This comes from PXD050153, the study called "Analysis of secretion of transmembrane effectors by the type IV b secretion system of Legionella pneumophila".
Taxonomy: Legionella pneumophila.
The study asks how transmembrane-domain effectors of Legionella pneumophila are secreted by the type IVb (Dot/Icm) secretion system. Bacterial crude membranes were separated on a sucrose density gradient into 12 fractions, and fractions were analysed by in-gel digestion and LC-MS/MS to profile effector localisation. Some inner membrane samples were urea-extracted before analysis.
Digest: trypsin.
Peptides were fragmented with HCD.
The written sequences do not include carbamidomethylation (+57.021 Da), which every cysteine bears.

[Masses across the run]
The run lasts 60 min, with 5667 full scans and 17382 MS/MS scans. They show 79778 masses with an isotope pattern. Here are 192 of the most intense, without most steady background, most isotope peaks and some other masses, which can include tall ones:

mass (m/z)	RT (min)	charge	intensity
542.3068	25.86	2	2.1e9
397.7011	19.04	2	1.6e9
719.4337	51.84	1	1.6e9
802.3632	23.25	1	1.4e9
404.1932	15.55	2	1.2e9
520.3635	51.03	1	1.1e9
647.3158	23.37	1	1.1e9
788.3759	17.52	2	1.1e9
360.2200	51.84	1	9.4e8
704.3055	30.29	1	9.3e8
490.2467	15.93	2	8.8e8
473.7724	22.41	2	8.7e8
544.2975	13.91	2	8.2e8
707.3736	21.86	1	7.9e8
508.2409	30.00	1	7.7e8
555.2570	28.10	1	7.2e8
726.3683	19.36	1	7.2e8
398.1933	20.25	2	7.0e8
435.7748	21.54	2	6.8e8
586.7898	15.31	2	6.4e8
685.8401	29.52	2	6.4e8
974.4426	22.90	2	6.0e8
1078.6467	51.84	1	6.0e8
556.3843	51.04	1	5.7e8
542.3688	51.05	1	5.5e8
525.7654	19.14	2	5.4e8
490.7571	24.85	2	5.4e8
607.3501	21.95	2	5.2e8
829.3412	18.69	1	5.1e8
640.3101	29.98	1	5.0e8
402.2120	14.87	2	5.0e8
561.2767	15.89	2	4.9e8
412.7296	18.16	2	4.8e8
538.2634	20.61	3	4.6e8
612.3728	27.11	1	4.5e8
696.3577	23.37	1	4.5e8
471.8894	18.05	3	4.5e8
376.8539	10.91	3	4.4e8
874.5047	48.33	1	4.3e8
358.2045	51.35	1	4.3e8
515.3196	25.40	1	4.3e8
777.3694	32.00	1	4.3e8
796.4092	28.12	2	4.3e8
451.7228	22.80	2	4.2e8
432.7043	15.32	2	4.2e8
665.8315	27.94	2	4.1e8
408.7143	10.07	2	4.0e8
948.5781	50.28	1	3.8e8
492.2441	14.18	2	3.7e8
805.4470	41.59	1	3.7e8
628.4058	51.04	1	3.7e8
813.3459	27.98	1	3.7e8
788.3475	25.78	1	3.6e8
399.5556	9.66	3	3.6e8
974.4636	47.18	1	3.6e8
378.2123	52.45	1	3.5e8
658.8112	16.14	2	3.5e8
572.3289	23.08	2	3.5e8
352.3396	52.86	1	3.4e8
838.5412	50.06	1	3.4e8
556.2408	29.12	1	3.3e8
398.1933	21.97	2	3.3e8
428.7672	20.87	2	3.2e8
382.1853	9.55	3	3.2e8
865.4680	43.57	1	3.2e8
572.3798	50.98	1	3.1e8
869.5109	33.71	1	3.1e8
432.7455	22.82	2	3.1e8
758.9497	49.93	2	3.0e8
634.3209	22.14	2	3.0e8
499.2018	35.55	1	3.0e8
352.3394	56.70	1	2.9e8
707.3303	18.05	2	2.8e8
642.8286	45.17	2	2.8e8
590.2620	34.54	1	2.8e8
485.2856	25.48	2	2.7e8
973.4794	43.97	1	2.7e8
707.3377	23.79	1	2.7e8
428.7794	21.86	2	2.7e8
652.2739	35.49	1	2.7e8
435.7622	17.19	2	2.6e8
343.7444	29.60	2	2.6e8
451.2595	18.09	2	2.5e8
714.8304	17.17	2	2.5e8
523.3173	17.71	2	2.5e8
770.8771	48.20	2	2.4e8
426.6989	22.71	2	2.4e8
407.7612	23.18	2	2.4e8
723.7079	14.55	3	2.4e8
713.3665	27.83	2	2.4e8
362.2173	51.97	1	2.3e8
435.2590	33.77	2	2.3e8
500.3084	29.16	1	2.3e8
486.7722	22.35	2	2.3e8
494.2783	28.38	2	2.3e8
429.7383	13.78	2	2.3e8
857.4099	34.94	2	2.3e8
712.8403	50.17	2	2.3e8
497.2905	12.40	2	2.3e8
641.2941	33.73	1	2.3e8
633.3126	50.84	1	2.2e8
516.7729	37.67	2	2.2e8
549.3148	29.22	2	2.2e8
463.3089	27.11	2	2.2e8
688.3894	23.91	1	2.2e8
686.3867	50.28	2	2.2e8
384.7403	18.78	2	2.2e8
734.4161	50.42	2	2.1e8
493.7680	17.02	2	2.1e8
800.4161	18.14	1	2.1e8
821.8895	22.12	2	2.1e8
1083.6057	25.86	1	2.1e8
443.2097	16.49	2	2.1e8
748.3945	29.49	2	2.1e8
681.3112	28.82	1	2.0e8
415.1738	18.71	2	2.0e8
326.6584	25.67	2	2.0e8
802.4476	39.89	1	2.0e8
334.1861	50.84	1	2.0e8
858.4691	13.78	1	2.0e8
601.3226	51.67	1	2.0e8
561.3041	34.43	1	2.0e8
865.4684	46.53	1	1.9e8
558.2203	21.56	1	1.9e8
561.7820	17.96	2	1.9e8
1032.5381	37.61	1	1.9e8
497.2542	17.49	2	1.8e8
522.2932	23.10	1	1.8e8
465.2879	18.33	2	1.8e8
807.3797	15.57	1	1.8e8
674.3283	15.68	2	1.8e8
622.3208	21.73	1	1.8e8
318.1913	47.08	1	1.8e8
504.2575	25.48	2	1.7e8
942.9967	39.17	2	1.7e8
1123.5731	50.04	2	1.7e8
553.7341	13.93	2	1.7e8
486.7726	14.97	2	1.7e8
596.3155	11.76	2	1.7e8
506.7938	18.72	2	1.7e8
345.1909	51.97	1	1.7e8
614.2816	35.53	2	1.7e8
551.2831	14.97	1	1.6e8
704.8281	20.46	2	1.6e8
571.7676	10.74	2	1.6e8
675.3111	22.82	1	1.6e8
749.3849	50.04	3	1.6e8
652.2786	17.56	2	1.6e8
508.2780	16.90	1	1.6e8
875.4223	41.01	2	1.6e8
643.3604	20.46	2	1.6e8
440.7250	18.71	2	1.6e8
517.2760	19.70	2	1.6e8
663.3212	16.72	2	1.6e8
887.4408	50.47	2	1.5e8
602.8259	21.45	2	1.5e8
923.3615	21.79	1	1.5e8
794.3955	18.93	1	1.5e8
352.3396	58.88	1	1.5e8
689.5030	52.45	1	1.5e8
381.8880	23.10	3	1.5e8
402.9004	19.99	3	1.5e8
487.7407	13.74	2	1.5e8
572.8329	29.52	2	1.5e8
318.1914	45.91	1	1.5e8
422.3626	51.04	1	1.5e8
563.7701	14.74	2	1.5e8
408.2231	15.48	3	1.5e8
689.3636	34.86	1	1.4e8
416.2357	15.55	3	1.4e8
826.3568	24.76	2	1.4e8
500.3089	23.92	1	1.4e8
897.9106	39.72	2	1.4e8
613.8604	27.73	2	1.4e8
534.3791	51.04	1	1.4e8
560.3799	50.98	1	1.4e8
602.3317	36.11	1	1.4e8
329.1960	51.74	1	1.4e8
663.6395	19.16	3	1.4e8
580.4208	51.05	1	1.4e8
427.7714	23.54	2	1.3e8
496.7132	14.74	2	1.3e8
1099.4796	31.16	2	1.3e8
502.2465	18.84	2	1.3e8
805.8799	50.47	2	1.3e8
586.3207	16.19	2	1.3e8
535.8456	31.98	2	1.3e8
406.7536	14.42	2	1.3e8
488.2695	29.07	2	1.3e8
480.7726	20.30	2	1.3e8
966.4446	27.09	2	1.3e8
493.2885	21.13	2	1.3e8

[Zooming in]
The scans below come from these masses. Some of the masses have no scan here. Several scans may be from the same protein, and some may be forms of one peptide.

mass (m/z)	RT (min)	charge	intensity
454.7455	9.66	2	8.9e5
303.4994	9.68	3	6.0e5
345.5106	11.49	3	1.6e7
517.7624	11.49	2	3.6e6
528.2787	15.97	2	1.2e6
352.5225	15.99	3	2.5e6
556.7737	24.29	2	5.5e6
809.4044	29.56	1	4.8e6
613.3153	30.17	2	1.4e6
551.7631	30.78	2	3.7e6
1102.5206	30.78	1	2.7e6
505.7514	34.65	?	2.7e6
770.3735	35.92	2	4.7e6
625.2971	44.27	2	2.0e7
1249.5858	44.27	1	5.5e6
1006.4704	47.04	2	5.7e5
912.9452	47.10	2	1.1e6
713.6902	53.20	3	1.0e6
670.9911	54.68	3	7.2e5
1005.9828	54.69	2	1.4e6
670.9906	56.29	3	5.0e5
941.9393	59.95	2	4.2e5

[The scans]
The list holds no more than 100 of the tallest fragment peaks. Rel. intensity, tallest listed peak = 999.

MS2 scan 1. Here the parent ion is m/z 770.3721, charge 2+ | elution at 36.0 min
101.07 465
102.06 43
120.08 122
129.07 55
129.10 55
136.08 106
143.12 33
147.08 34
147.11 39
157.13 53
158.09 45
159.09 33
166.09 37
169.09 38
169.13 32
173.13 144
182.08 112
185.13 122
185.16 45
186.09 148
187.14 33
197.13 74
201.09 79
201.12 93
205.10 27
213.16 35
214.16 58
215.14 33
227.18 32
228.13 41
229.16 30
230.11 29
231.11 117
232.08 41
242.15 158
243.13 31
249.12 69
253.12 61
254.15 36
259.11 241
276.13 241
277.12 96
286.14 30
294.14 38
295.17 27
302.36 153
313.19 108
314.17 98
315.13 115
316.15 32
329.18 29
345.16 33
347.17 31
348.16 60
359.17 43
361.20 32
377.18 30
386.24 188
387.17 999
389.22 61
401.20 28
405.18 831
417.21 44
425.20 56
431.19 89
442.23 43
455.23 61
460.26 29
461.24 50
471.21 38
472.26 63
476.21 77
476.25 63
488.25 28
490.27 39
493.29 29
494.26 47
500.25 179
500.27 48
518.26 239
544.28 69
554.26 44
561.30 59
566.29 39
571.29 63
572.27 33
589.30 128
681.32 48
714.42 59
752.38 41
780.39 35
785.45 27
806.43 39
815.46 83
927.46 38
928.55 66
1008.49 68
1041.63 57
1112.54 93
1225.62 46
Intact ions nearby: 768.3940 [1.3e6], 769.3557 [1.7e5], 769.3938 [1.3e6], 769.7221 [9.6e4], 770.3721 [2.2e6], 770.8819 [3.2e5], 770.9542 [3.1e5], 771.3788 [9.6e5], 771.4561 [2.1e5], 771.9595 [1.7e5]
Assignment: NAELGQFVDFSANK [75%]
Source protein: Major outer membrane protein (lpg2961, Q5ZRC1), if the peptide is right
Identified fragments:
- imm(Q), 101.07
- b2, 186.09
- imm(F), 120.08
- b3, 315.13
- y10, 1112.54
- y8-H2O++, 455.23
- y1-H2O, 129.10
- y6, 681.32
- y11, 1225.62
- a2, 158.09
- imm(E), 102.06
- y5, 566.29
- y1, 147.11
- y8, 927.46
- y7, 780.39

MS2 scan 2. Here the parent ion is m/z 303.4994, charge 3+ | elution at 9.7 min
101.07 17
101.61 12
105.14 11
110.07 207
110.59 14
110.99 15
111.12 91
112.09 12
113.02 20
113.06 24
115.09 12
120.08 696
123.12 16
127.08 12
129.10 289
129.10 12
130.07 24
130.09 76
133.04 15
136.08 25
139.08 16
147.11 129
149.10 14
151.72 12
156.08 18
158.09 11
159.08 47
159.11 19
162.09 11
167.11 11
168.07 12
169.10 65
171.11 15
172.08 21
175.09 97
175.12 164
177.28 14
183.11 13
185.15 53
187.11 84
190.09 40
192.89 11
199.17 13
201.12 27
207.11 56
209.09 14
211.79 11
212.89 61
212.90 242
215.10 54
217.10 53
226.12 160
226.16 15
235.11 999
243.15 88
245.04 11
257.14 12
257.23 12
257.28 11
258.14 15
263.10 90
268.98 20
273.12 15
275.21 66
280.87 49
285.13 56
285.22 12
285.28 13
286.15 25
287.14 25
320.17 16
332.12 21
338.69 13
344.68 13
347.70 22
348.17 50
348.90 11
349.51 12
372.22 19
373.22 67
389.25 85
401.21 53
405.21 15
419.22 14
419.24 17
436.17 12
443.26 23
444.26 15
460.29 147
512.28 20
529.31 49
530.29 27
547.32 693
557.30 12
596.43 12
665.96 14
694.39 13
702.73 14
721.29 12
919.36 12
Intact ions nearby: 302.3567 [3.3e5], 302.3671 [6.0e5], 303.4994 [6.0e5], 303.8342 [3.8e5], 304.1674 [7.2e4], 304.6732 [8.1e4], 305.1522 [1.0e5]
Assignment: VDFSANKK [99%]
Source protein: Major outer membrane protein (lpg2961, Q5ZRC1)
Identified fragments:
- imm(F), 120.08
- y5, 547.32
- y1-H2O, 129.10
- y4, 460.29
- y1, 147.11
- y3, 389.25
- a2, 187.11
- y1-NH3, 130.09
- y2, 275.21
- b2, 215.10
- int. SANK, 401.21
- y5-H2O, 529.31
- y5-NH3, 530.29
- y4-NH3, 443.26
- y6++, 347.70
- y3-NH3, 372.22
- int. SAN, 273.12
- y7++, 405.21
- y6-H2O++, 338.69
- y6, 694.39
- y5+++, 183.11

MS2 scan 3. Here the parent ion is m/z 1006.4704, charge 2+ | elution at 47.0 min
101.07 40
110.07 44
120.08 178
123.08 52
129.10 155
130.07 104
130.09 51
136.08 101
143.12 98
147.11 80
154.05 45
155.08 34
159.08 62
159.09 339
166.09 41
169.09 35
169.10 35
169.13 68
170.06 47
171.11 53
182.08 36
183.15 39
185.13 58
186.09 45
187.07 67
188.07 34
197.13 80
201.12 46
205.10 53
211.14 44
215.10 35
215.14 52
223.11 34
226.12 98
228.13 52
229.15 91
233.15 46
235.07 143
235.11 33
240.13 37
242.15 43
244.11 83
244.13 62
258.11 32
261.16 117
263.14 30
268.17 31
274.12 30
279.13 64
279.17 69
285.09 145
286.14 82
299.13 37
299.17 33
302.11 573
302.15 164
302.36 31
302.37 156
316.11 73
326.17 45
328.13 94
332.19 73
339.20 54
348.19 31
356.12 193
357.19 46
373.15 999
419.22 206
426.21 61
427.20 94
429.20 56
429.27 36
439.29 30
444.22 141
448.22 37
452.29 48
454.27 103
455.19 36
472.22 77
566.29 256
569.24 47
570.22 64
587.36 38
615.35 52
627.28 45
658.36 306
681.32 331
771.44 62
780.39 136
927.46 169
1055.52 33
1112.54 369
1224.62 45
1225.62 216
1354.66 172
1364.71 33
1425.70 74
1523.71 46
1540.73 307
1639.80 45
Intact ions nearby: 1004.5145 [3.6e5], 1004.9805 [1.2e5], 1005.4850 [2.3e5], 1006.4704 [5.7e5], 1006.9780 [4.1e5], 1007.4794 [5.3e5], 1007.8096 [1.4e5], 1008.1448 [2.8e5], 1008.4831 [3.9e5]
Assignment: WDAVN[Deamidated]AELGQFVDFSANK [99%]
Source protein: Major outer membrane protein (lpg2961, Q5ZRC1)
Identified fragments:
- b3, 373.15
- b2, 302.11
- y10, 1112.54
- imm(W), 159.09
- y6, 681.32
- y14, 1540.73
- y5, 566.29
- y11, 1225.62
- y4, 419.22
- imm(F), 120.08
- y12, 1354.66
- y8, 927.46
- y1-H2O, 129.10
- a4, 444.22
- y7, 780.39
- y2, 261.16
- int. AV-CO, 143.12
- int. DAV, 286.14
- y1, 147.11
- b4, 472.22
- y13, 1425.70
- y3, 332.19
- int. N[Deamidated]AE, 316.11
- int. DA, 187.07
- b5-NH3, 570.22
- y2-NH3, 244.13
- int. SA, 159.08
- int. N[Deamidated]AEL, 429.20
- int. AV, 171.11
- y1-NH3, 130.09
- b5-H2O, 569.24
- y14-NH3, 1523.71
- int. GQ, 186.09
- y15, 1639.80
- imm(Q), 101.07
- int. VN[Deamidated], 215.10
- int. FS, 235.11
- y9, 1055.52
- int. LGQ, 299.17
- a2, 274.12

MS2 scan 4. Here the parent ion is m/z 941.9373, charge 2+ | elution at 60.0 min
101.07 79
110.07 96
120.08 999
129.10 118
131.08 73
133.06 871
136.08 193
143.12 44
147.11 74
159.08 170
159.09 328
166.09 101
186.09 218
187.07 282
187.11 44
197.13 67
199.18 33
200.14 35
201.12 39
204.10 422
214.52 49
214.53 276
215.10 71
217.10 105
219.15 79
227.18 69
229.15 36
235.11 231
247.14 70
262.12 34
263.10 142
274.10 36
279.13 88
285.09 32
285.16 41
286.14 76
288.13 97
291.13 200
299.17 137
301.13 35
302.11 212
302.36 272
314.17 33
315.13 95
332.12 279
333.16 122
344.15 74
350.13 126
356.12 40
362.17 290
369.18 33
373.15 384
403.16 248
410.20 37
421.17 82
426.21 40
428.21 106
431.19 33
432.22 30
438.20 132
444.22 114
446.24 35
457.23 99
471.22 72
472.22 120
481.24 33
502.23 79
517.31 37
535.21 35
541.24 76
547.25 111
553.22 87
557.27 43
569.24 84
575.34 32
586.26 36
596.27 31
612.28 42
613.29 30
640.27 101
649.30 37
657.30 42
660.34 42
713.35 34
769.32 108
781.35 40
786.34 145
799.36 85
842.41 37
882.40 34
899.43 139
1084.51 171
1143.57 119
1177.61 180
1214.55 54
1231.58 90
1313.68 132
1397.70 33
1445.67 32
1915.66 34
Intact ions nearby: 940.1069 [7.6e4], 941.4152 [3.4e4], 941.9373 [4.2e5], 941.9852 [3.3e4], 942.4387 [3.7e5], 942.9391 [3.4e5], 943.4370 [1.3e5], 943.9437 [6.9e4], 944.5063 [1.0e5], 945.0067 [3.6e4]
Compared with scan 3, the neutral mass is about 129.07 Da lighter. The peaks in common include that scan's b2, b3 and b4.
Assignment: WDAVNAELGQFVDFSAN [99%]
Source protein: Major outer membrane protein (lpg2961, Q5ZRC1)
Identified fragments:
- imm(F), 120.08
- y1, 133.06
- y2, 204.10
- b3, 373.15
- imm(W), 159.09
- int. FVD, 362.17
- y2-NH3, 187.07
- int. DFS-H2O, 332.12
- int. FS, 235.11
- y2-H2O, 186.09
- b2, 302.11
- y3, 291.13
- b10, 1084.51
- int. SA, 159.08
- b7, 786.34
- int. DF, 263.10
- b8, 899.43
- int. LGQ, 299.17
- y4, 438.20
- int. DFS, 350.13
- int. GQF, 333.16
- b4, 472.22
- a4, 444.22
- b7-NH3, 769.32
- int. NAEL, 428.21
- int. FS-H2O, 217.10
- b6-NH3, 640.27
- int. NAE, 315.13
- b11, 1231.58
- y5, 553.22
- y7, 799.36
- b5-NH3, 569.24
- y4-NH3, 421.17
- imm(Q), 101.07
- int. FV-CO, 219.15
- int. DAV, 286.14
- int. SA-CO, 131.08
- int. VD, 215.10
- int. FV, 247.14
- b11-NH3, 1214.55
- int. VD-CO, 187.11
- b6, 657.30
- int. AVN, 285.16
- y7-H2O, 781.35
- b5, 586.26
- y3-NH3, 274.10
- y5-H2O, 535.21
- int. LGQF, 446.24
- b8-NH3, 882.40
- int. AEL, 314.17
- b13, 1445.67
- int. GQFV, 432.22

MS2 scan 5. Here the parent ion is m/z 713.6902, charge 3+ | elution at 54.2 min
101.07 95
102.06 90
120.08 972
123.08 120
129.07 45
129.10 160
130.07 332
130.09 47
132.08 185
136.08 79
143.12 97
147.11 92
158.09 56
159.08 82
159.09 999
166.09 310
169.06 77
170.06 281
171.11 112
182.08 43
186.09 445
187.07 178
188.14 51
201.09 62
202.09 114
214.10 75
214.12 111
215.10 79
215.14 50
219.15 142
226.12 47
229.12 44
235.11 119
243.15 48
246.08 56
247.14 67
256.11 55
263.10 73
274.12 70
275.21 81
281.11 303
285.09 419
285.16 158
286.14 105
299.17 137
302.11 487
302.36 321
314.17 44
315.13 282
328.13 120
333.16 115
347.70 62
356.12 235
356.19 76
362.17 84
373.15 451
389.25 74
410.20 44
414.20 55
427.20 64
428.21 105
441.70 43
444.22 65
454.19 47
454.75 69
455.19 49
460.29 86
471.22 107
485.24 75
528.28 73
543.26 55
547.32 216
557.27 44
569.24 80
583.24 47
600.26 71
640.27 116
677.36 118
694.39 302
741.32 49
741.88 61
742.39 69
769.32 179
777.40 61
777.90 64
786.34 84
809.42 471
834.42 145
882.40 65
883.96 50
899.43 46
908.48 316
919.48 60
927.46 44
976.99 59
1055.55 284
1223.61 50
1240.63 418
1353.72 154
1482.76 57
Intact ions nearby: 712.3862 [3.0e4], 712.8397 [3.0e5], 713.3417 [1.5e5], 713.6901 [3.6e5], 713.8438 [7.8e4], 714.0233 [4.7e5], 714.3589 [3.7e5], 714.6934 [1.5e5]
Compared with scan 4, this peptide measures about 256.19 Da heavier. Recurring here: that scan's b2, b3, b7 and b8. Moved by the same mass: scan 4's y1 to 389.25 (y3 here), y2 to 460.29 (y4 here), y3 to 547.32 (y5 here), y4 to 694.39 (y6 here), y5 to 809.42 (y7 here).
Assignment: WDAVNAELGQFVDFSANKK [99%]
Source protein: Major outer membrane protein (lpg2961, Q5ZRC1)
Identified fragments:
- imm(W), 159.09
- imm(F), 120.08
- b2, 302.11
- y7, 809.42
- b3, 373.15
- int. NA, 186.09
- y11, 1240.63
- y8, 908.48
- y6, 694.39
- y9, 1055.55
- int. NAE, 315.13
- y5, 547.32
- b7-NH3, 769.32
- int. DA, 187.07
- y1-H2O, 129.10
- int. AVN, 285.16
- y12, 1353.72
- y15++, 834.42
- int. FV-CO, 219.15
- int. LGQ, 299.17
- int. FS, 235.11
- y12++, 677.36
- b6-NH3, 640.27
- int. GQF, 333.16
- int. AV, 171.11
- int. VN, 214.12
- int. NAEL, 428.21
- int. DAV, 286.14
- int. AV-CO, 143.12
- imm(Q), 101.07
- y1, 147.11
- imm(E), 102.06
- y4, 460.29
- int. FVD, 362.17
- b7, 786.34
- int. SA, 159.08
- y2, 275.21
- b5-NH3, 569.24
- int. VD, 215.10
- int. AVNA, 356.19
- y3, 389.25
- y9++, 528.28
- int. DF, 263.10
- a2, 274.12
- y13++ isotope, 742.39
- y8++, 454.75
- int. FV, 247.14
- b8-NH3, 882.40
- y14++ isotope, 777.90
- int. AE, 201.09
- y6++, 347.70
- y14++, 777.40
- y13++, 741.88
- y17++, 919.48
- y18++, 976.99
- y13, 1482.76
- int. NA-CO, 158.09
- int. VNAE, 414.20
- y11-NH3, 1223.61
- y16++, 883.96
- int. NK, 243.15
- y1-NH3, 130.09
- b8, 899.43
- int. AEL, 314.17

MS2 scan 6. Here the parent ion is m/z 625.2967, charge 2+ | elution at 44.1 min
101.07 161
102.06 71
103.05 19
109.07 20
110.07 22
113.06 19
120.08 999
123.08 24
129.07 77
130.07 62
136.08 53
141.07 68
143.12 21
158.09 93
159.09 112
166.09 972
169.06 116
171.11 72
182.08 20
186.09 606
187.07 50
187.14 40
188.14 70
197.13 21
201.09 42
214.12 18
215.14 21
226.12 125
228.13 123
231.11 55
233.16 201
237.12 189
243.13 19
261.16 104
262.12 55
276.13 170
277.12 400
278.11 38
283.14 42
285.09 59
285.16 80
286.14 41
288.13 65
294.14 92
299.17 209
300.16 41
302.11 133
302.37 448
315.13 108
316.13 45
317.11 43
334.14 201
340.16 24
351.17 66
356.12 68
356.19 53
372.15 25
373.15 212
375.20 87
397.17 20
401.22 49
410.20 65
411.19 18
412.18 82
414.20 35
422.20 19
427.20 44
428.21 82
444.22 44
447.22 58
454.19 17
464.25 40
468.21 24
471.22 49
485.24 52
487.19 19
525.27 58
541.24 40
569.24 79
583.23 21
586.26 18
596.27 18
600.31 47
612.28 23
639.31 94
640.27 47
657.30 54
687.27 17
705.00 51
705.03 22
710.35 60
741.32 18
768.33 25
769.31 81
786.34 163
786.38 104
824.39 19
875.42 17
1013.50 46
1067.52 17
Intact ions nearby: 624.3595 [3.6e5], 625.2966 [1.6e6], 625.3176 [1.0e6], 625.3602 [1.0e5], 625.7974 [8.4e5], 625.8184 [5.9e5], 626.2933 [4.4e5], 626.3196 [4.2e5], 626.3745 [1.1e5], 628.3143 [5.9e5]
Relative to scan 4, the neutral mass is about 633.28 Da lighter. Recurring here: that scan's b2, b3, b5, b6 and b7. Moved by the same mass: scan 4's y7 to 166.09 (y1 here).
Assignment: WDAVNAELGQF [99%]
Source protein: Major outer membrane protein (lpg2961, Q5ZRC1)
Identified fragments:
- imm(F), 120.08
- y1, 166.09
- int. NA, 186.09
- y2-NH3, 277.12
- b3, 373.15
- int. LGQ, 299.17
- y3-NH3, 334.14
- y2-H2O, 276.13
- b7, 786.34
- imm(Q), 101.07
- b2, 302.11
- imm(W), 159.09
- int. NAE, 315.13
- int. NA-CO, 158.09
- y2, 294.14
- int. NAEL, 428.21
- b7-NH3, 769.31
- int. AVN, 285.16
- b5-NH3, 569.24
- int. AV, 171.11
- imm(E), 102.06
- y3, 351.17
- y4-NH3, 447.22
- b6, 657.30
- int. AVNA, 356.19
- int. DA, 187.07
- b6-NH3, 640.27
- int. AE, 201.09
- int. DAV, 286.14
- int. ELG, 300.16
- y4, 464.25
- int. VNAE, 414.20
- b7-H2O, 768.33
- int. EL-CO, 215.14
- int. AV-CO, 143.12
- int. EL, 243.13
- b5, 586.26
- int. VN, 214.12

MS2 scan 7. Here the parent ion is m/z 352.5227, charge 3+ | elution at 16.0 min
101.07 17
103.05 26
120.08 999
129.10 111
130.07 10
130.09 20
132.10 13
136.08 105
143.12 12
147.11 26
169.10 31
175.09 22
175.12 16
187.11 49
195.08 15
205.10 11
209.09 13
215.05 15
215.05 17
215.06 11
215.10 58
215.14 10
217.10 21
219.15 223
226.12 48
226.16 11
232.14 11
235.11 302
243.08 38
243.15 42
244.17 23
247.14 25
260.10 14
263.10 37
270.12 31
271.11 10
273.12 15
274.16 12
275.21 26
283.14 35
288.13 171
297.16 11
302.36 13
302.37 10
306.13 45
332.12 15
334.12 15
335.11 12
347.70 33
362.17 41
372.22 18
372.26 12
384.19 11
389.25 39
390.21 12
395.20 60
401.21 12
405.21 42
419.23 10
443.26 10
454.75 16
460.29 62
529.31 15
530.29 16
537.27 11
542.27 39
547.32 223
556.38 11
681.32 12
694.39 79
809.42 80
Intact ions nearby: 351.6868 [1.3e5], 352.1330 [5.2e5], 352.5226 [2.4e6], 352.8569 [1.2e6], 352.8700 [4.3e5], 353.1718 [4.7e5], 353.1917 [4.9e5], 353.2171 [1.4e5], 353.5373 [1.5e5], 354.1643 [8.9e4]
Compared with scan 2, the neutral mass is about 147.07 Da heavier. The peaks in common include that scan's y1, y2, y3, y4, y5, y6, y6++ and y7++. Moved by the same mass: scan 2's b2 to 362.17 (b3 here).
Assignment: FVDFSANKK [99%]
Source protein: Major outer membrane protein (lpg2961, Q5ZRC1)
Identified fragments:
- imm(F), 120.08
- int. FS, 235.11
- a2, 219.15
- y5, 547.32
- y1-H2O, 129.10
- y7, 809.42
- y6, 694.39
- y4, 460.29
- int. VD, 215.10
- int. VD-CO, 187.11
- int. NK, 243.15
- y7++, 405.21
- b3, 362.17
- y3, 389.25
- int. DF, 263.10
- y6++, 347.70
- y2, 275.21
- y1, 147.11
- b2, 247.14
- int. FS-H2O, 217.10
- y1-NH3, 130.09
- y3-NH3, 372.22
- y8++, 454.75
- y5-NH3, 530.29
- y5-H2O, 529.31
- int. SAN, 273.12
- int. SANK, 401.21
- y5++, 274.16
- y4-NH3, 443.26

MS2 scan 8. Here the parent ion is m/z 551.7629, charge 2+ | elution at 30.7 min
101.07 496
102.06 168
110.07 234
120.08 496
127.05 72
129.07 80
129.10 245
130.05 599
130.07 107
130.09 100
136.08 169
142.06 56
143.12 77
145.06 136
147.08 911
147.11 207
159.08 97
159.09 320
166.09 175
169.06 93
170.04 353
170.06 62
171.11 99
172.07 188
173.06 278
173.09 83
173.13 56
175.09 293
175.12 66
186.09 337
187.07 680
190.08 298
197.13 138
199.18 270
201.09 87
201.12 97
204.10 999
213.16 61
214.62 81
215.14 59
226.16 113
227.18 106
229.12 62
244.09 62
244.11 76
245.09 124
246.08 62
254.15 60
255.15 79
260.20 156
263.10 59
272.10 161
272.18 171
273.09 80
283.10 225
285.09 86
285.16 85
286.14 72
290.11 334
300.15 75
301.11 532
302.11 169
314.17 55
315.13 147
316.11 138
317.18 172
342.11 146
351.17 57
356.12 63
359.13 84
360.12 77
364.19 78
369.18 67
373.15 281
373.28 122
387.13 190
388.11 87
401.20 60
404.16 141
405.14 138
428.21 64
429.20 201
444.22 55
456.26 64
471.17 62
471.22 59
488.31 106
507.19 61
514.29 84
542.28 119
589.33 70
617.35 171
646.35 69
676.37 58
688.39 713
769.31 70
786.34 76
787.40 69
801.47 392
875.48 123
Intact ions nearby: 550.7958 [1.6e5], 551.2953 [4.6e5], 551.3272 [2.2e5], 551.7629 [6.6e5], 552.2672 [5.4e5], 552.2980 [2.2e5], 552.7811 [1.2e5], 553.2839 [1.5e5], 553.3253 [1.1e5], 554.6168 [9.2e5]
Compared with scan 6, the neutral mass is about 147.07 Da lighter. Recurring here: scan 6's b2, b3 and b7. Moved by the same mass: scan 6's y2 to 147.08 (y1 here), y3 to 204.10 (y2 here), y4 to 317.18 (y3 here).
Assignment: WDAVNAELGQ [99%]
Source protein: Major outer membrane protein (lpg2961, Q5ZRC1)
Identified fragments:
- y2, 204.10
- y1, 147.08
- y2-NH3, 187.07
- y1-NH3, 130.05
- imm(Q), 101.07
- y2-H2O, 186.09
- imm(W), 159.09
- b3, 373.15
- y4-NH3, 429.20
- y3, 317.18
- b2, 302.11
- imm(E), 102.06
- int. NAE, 315.13
- int. AVN, 285.16
- y1-H2O, 129.07
- b7, 786.34
- y3-NH3, 300.15
- int. DAV, 286.14
- b7-NH3, 769.31
- y4-H2O, 428.21
- int. AEL, 314.17

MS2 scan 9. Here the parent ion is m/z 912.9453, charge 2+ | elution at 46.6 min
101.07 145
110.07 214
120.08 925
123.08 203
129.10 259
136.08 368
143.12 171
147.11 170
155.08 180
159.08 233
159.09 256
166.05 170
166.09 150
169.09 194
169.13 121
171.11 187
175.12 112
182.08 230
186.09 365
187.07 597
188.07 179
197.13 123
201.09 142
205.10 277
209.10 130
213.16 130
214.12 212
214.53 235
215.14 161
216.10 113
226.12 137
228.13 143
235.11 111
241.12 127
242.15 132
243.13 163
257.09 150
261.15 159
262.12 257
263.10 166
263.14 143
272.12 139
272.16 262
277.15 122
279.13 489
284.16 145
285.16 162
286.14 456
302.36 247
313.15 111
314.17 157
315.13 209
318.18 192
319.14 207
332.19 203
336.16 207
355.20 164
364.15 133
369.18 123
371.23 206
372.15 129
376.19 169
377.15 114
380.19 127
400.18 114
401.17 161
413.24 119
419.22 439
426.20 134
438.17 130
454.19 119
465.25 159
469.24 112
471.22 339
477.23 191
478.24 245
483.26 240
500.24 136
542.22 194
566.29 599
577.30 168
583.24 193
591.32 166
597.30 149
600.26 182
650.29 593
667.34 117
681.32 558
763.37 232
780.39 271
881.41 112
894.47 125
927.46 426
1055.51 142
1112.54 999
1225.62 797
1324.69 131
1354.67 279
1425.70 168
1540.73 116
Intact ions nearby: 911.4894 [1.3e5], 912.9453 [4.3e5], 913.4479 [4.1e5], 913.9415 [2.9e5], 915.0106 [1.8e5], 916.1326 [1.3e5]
Against scan 3, this peptide measures about 187.05 Da lighter. The peaks in common include that scan's y6, y7, y8, y9, y10, y11, y12 and y13.
Assignment: DAVNAELGQFVDFSANK [99%]
Source protein: Major outer membrane protein (lpg2961, Q5ZRC1)
Identified fragments:
- y10, 1112.54
- imm(F), 120.08
- y11, 1225.62
- y5, 566.29
- b2, 187.07
- y6, 681.32
- b3, 286.14
- y4, 419.22
- y8, 927.46
- b5, 471.22
- y12, 1354.67
- y7, 780.39
- y1-H2O, 129.10
- a2, 159.08
- int. NAE, 315.13
- y3, 332.19
- b6-NH3, 583.24
- b6, 600.26
- y1, 147.11
- y13, 1425.70
- int. AVN, 285.16
- y2, 261.15
- int. AEL, 314.17
- imm(Q), 101.07
- y9, 1055.51
- b5-NH3, 454.19
- b4, 400.18

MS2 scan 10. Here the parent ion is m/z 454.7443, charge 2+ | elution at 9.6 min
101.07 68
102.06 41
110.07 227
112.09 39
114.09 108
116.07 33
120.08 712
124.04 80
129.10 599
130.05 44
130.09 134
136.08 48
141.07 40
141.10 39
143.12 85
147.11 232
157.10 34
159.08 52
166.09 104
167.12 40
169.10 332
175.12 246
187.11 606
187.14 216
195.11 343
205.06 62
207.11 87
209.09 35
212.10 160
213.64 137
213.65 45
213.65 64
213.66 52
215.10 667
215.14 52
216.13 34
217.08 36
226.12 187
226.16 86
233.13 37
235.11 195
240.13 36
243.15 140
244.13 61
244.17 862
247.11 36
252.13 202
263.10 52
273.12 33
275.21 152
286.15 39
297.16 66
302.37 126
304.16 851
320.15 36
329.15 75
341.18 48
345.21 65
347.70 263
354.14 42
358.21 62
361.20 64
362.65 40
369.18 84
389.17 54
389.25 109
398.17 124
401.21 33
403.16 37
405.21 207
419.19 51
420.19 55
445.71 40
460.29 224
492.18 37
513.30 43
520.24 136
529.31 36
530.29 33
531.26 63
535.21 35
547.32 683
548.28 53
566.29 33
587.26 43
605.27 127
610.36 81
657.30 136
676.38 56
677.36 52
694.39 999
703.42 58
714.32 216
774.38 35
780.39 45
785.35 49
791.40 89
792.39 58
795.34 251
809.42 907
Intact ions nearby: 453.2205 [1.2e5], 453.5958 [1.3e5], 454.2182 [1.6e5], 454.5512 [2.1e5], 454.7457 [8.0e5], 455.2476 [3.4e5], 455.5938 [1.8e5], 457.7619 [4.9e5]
The same neutral mass as scan 2, in a different charge state and at about the same time. Shared peaks include scan 2's y1, y2, y3, y4, y5, y6, y6++ and y7++.
Assignment: VDFSANKK [99%]
Source protein: Major outer membrane protein (lpg2961, Q5ZRC1)
Identified fragments:
- y6, 694.39
- y7, 809.42
- imm(F), 120.08
- y5, 547.32
- b2, 215.10
- a2, 187.11
- y1-H2O, 129.10
- y6++, 347.70
- y1, 147.11
- y4, 460.29
- y7++, 405.21
- int. FS, 235.11
- y2, 275.21
- int. NK, 243.15
- b5, 520.24
- y1-NH3, 130.09
- y3, 389.25
- y7-H2O, 791.40
- int. FS-CO, 207.11
- y7-NH3, 792.39
- y6-H2O, 676.38
- int. FSAN, 420.19
- int. DF, 263.10
- y6-NH3, 677.36
- int. SA, 159.08
- int. SA-H2O, 141.07
- y5-H2O, 529.31
- y5-NH3, 530.29
- int. SANK, 401.21
- int. SAN, 273.12

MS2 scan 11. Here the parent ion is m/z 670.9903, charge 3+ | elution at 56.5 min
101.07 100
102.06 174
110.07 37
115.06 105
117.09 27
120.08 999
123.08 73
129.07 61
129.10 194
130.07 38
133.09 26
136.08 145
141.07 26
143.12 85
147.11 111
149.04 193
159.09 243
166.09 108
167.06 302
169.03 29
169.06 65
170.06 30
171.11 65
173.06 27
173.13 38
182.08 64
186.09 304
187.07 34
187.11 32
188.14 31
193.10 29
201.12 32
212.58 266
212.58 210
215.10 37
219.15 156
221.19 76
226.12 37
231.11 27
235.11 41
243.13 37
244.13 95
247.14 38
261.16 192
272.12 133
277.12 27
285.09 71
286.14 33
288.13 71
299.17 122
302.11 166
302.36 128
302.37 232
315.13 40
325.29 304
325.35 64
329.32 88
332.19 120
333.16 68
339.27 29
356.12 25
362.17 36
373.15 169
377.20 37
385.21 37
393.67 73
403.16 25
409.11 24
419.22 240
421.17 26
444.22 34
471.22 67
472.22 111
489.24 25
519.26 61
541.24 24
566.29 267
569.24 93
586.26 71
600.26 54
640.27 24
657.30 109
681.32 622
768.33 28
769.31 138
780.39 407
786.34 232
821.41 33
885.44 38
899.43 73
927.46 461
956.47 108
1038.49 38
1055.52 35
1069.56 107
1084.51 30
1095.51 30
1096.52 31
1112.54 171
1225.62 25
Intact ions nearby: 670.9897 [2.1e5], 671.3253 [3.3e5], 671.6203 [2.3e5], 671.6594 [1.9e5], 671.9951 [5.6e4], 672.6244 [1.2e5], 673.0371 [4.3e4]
Compared with scan 3, the neutral mass is about 0.98 Da lighter. Recurring here: that scan's y4, y5, y6, y7, y8, y9, y10 and y11.
Assignment: WDAVNAELGQFVDFSANK [99%]
Source protein: Major outer membrane protein (lpg2961, Q5ZRC1)
Identified fragments:
- imm(F), 120.08
- y6, 681.32
- y8, 927.46
- y7, 780.39
- int. NA, 186.09
- y5, 566.29
- imm(W), 159.09
- y4, 419.22
- b7, 786.34
- y1-H2O, 129.10
- y2, 261.16
- imm(E), 102.06
- y10, 1112.54
- b3, 373.15
- b2, 302.11
- int. FV-CO, 219.15
- b7-NH3, 769.31
- int. LGQ, 299.17
- y3, 332.19
- y1, 147.11
- b4, 472.22
- b6, 657.30
- imm(Q), 101.07
- y2-NH3, 244.13
- b5-NH3, 569.24
- int. AV-CO, 143.12
- b8, 899.43
- b5, 586.26
- int. GQF, 333.16
- int. AV, 171.11
- y9-H2O++, 519.26
- int. FS, 235.11
- int. NAE, 315.13
- int. FV, 247.14
- y9-NH3, 1038.49
- int. VD, 215.10
- int. EL, 243.13
- int. FVD, 362.17
- y9, 1055.52
- a4, 444.22
- int. DA, 187.07
- int. DAV, 286.14
- int. VD-CO, 187.11
- y10-NH3 isotope, 1096.52
- b10, 1084.51
- y10-NH3, 1095.51
- b7-H2O, 768.33
- int. DFSA, 421.17
- y11, 1225.62
- b6-NH3, 640.27

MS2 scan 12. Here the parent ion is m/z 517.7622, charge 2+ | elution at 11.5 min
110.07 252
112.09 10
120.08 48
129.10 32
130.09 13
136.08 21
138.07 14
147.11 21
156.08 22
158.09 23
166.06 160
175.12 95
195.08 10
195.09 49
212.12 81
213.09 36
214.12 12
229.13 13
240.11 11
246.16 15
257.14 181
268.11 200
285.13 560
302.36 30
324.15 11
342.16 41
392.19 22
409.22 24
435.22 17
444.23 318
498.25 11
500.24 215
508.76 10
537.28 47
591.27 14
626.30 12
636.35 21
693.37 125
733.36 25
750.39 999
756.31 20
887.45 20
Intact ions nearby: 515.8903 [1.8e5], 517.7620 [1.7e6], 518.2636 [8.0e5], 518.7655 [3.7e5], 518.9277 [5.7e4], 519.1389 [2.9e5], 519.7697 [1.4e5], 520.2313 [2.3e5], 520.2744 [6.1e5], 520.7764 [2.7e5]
Assignment: FHGGVQYAR [99%]
Source protein: Major outer membrane protein (lpg2961, Q5ZRC1)
Identified fragments:
- y7, 750.39
- b2, 285.13
- y8++, 444.23
- imm(H), 110.07
- a2, 257.14
- y6, 693.37
- y1, 175.12
- int. HG, 195.09
- imm(F), 120.08
- y4, 537.28
- b3, 342.16
- y7-NH3, 733.36
- y3, 409.22
- y1-NH3, 158.09
- y3-NH3, 392.19
- y5, 636.35
- imm(Y), 136.08
- y8, 887.45
- y2, 246.16
- y2-NH3, 229.13
- int. GGV, 214.12
- b6, 626.30
- b5, 498.25
- b3-H2O, 324.15
- imm(R-NH3), 112.09
- precursor-H2O++, 508.76

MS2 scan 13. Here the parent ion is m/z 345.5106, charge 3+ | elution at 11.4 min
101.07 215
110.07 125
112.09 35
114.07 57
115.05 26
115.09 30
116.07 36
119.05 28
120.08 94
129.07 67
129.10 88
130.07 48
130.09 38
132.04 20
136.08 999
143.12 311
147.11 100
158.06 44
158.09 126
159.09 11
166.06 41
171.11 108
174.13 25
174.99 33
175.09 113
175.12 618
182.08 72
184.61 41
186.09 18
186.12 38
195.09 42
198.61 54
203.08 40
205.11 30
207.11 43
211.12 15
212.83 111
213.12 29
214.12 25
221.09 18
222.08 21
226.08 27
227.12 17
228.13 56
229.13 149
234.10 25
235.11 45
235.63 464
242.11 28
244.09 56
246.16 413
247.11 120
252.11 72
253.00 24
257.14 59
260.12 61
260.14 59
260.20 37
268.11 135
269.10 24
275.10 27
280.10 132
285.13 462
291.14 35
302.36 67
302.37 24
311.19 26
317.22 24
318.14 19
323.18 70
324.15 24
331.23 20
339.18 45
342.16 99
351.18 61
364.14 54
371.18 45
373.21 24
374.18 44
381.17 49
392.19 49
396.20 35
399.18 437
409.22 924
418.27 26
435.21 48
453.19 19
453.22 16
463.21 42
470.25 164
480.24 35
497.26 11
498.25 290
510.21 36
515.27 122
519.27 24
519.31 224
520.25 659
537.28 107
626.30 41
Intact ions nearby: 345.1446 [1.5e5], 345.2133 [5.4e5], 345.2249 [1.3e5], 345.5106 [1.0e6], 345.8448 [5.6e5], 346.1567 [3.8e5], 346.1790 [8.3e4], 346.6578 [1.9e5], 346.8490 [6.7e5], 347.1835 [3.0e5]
The same neutral mass as scan 12, at another charge and at about the same time. Shared peaks include scan 12's b2, b3, b5, b6, y1, y2, y3 and y4.
Assignment: FHGGVQYAR [99%]
Source protein: Major outer membrane protein (lpg2961, Q5ZRC1)
Identified fragments:
- imm(Y), 136.08
- y3, 409.22
- y4-NH3, 520.25
- y1, 175.12
- b2, 285.13
- b4, 399.18
- y2, 246.16
- b5, 498.25
- imm(Q), 101.07
- a5, 470.25
- y2-NH3, 229.13
- y1-NH3, 158.09
- imm(H), 110.07
- y4, 537.28
- b3, 342.16
- imm(F), 120.08
- int. HGG, 252.11
- int. HGGV, 351.18
- a2, 257.14
- int. VQ, 228.13
- y3-NH3, 392.19
- b4-H2O, 381.17
- int. YA, 235.11
- a4, 371.18
- int. YA-CO, 207.11
- int. HG, 195.09
- b6, 626.30
- imm(R-NH3), 112.09
- b5-H2O, 480.24
- y3++, 205.11
- int. GG, 115.05
- int. GGV, 214.12
- y4-H2O, 519.27
- b3-H2O, 324.15

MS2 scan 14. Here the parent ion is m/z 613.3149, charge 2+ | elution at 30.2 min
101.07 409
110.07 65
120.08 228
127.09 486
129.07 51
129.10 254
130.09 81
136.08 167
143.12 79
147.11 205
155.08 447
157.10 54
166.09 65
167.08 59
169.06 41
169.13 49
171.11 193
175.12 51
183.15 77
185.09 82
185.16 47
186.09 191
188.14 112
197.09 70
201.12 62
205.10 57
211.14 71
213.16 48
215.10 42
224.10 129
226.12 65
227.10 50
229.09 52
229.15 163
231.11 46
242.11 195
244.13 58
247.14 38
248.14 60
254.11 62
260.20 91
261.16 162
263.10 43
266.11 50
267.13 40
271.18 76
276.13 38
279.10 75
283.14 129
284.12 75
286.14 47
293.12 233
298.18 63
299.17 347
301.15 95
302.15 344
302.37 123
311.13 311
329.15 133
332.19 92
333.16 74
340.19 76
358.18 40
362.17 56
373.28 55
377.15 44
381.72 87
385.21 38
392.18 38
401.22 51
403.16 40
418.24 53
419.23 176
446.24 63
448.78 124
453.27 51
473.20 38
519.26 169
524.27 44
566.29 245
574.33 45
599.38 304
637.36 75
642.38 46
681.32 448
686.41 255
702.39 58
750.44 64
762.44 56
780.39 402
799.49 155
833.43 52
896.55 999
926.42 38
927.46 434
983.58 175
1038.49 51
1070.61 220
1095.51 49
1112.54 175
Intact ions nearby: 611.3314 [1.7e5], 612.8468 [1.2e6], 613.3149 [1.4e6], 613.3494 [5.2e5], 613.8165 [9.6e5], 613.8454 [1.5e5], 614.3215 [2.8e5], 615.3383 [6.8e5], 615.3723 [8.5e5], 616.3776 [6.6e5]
Against scan 9, this peptide measures about 599.26 Da lighter. Recurring here: scan 9's y2, y3, y4, y5, y6, y7, y8 and y10.
Assignment: LGQFVDFSANK [99%]
Source protein: Major outer membrane protein (lpg2961, Q5ZRC1)
Identified fragments:
- y6, 681.32
- y8, 927.46
- imm(Q), 101.07
- y7, 780.39
- b3, 299.17
- y1-H2O, 129.10
- y5, 566.29
- imm(F), 120.08
- y1, 147.11
- b2, 171.11
- y4, 419.23
- y10, 1112.54
- y9-H2O++, 519.26
- y2, 261.16
- y3, 332.19
- y1-NH3, 130.09
- a2, 143.12
- a3, 271.18
- int. GQF, 333.16
- b4, 446.24
- y2-NH3, 244.13
- int. FVD, 362.17
- a4, 418.24
- y4-H2O, 401.22
- y9-NH3, 1038.49
- y10-NH3, 1095.51

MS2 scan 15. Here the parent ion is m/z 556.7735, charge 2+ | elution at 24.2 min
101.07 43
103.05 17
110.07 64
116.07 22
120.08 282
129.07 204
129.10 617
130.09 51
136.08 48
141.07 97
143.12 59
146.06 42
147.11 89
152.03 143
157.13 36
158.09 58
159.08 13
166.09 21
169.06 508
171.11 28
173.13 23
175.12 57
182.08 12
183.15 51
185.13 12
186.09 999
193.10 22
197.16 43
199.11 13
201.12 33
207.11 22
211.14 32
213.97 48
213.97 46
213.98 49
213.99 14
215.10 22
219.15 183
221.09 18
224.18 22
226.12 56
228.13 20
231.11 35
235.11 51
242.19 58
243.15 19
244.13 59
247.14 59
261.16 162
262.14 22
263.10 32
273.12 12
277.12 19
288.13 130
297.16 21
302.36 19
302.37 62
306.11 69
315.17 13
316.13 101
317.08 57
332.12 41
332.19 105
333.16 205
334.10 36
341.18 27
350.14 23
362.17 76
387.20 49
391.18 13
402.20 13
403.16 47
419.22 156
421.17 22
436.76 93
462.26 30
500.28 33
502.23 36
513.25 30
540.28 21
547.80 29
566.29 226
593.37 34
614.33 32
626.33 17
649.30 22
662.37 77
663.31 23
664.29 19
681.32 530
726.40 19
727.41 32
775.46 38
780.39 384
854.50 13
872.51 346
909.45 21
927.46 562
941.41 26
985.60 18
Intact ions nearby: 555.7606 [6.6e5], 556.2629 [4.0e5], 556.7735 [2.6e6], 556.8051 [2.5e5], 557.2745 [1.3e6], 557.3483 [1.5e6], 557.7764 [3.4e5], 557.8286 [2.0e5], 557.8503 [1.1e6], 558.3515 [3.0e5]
Against scan 14, this peptide measures about 113.08 Da lighter. Recurring here: that scan's y1, y2, y3, y4, y5, y6, y7 and y8. Moved by the same mass: that scan's b3 to 186.09 (b2 here), b4 to 333.16 (b3 here).
Assignment: GQFVDFSANK [99%]
Source protein: Major outer membrane protein (lpg2961, Q5ZRC1)
Identified fragments:
- b2, 186.09
- y1-H2O, 129.10
- y8, 927.46
- y6, 681.32
- b2-NH3, 169.06
- y7, 780.39
- imm(F), 120.08
- y5, 566.29
- b3, 333.16
- int. FV-CO, 219.15
- y2, 261.16
- y4, 419.22
- y3, 332.19
- b3-NH3, 316.13
- int. SA-H2O, 141.07
- y1, 147.11
- int. FVD, 362.17
- int. FV, 247.14
- y2-NH3, 244.13
- a2, 158.09
- int. FS, 235.11
- y1-NH3, 130.09
- imm(Q), 101.07
- int. DFS-H2O, 332.12
- int. DF, 263.10
- int. DFS, 350.14
- y6-H2O, 663.31
- int. VD, 215.10
- int. DFSA, 421.17
- int. FS-CO, 207.11
- y8-H2O, 909.45
- y6-NH3, 664.29
- y2-H2O, 243.15
- y4-NH3, 402.20
- y3-NH3, 315.17
- int. SA, 159.08
- int. SAN, 273.12

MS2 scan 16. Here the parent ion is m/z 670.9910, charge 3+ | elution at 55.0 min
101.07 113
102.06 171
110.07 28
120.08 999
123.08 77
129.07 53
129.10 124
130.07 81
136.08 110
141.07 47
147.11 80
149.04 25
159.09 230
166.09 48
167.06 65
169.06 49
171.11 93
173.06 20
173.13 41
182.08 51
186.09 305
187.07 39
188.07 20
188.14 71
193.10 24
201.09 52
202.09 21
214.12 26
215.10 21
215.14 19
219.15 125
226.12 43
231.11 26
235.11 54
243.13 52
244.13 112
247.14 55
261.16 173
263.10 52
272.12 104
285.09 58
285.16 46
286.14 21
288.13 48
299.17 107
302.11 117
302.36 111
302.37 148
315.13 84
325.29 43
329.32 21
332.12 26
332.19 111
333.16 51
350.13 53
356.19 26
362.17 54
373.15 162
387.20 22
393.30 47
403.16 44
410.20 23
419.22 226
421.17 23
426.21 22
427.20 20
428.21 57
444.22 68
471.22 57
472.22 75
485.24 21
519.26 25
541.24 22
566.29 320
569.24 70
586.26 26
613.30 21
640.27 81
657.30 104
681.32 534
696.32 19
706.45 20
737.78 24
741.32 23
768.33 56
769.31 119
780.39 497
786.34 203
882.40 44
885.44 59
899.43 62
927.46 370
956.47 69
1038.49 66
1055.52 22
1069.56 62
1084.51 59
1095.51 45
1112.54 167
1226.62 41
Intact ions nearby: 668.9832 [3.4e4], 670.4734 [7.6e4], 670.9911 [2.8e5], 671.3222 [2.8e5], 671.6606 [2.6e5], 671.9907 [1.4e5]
The same precursor as scan 11, but 2 min earlier. Shared peaks include scan 11's y3, y4, y5, y6, y7, y8, y9 and y10.
Assignment: WDAVNAELGQFVDFSANK [99%]
Source protein: Major outer membrane protein (lpg2961, Q5ZRC1)
Identified fragments:
- imm(F), 120.08
- y6, 681.32
- y7, 780.39
- y8, 927.46
- y5, 566.29
- int. NA, 186.09
- imm(W), 159.09
- y4, 419.22
- b7, 786.34
- y2, 261.16
- imm(E), 102.06
- y10, 1112.54
- b3, 373.15
- int. FV-CO, 219.15
- y1-H2O, 129.10
- b7-NH3, 769.31
- b2, 302.11
- imm(Q), 101.07
- y2-NH3, 244.13
- y3, 332.19
- int. LGQ, 299.17
- b6, 657.30
- int. AV, 171.11
- int. NAE, 315.13
- b6-NH3, 640.27
- y1, 147.11
- b4, 472.22
- b5-NH3, 569.24
- a4, 444.22
- y9-NH3, 1038.49
- b8, 899.43
- b10, 1084.51
- int. NAEL, 428.21
- b7-H2O, 768.33
- int. FV, 247.14
- int. FVD, 362.17
- int. FS, 235.11
- int. DFS, 350.13
- int. DF, 263.10
- int. AE, 201.09
- int. EL, 243.13
- int. GQF, 333.16
- int. AVN, 285.16
- y10-NH3, 1095.51
- b8-NH3, 882.40
- int. DA, 187.07
- int. VN, 214.12
- int. AVNA, 356.19
- b5, 586.26
- int. DFS-H2O, 332.12
- y9-H2O++, 519.26
- int. DFSA, 421.17
- y9, 1055.52
- int. VD, 215.10
- int. DAV, 286.14
- int. EL-CO, 215.14

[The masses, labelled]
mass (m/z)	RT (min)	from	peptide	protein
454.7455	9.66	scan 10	VDFSANKK	Major outer membrane protein (Q5ZRC1)
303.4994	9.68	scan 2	VDFSANKK	Major outer membrane protein (Q5ZRC1)
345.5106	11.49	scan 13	FHGGVQYAR	Major outer membrane protein (Q5ZRC1)
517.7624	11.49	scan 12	FHGGVQYAR	Major outer membrane protein (Q5ZRC1)
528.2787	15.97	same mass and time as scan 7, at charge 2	FVDFSANKK	Major outer membrane protein (Q5ZRC1)
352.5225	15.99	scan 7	FVDFSANKK	Major outer membrane protein (Q5ZRC1)
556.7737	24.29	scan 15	GQFVDFSANK	Major outer membrane protein (Q5ZRC1)
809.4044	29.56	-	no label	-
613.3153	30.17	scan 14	LGQFVDFSANK	Major outer membrane protein (Q5ZRC1)
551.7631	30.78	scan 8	WDAVNAELGQ	Major outer membrane protein (Q5ZRC1)
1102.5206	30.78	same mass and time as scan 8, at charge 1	WDAVNAELGQ	Major outer membrane protein (Q5ZRC1)
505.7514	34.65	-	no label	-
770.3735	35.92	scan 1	NAELGQFVDFSANK (uncertain)	Major outer membrane protein (Q5ZRC1), if the peptide is right
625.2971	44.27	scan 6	WDAVNAELGQF	Major outer membrane protein (Q5ZRC1)
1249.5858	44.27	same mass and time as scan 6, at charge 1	WDAVNAELGQF	Major outer membrane protein (Q5ZRC1)
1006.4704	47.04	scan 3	WDAVN[Deamidated]AELGQFVDFSANK	Major outer membrane protein (Q5ZRC1)
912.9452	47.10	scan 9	DAVNAELGQFVDFSANK	Major outer membrane protein (Q5ZRC1)
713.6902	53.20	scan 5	WDAVNAELGQFVDFSANKK	Major outer membrane protein (Q5ZRC1)
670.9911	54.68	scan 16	WDAVNAELGQFVDFSANK	Major outer membrane protein (Q5ZRC1)
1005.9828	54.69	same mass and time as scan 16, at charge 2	WDAVNAELGQFVDFSANK	Major outer membrane protein (Q5ZRC1)
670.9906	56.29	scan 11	WDAVNAELGQFVDFSANK	Major outer membrane protein (Q5ZRC1)
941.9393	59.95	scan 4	WDAVNAELGQFVDFSAN	Major outer membrane protein (Q5ZRC1)

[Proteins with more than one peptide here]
- Scans 2, 3, 4, 5, 6, 7, 8, 9, 10, 11, 12, 13, 14, 15 and 16: 11 peptides of Major outer membrane protein (lpg2961, Q5ZRC1). These scans cover residues 125-143 and 146-154 of its 288 residues. Scan 1 may belong here too.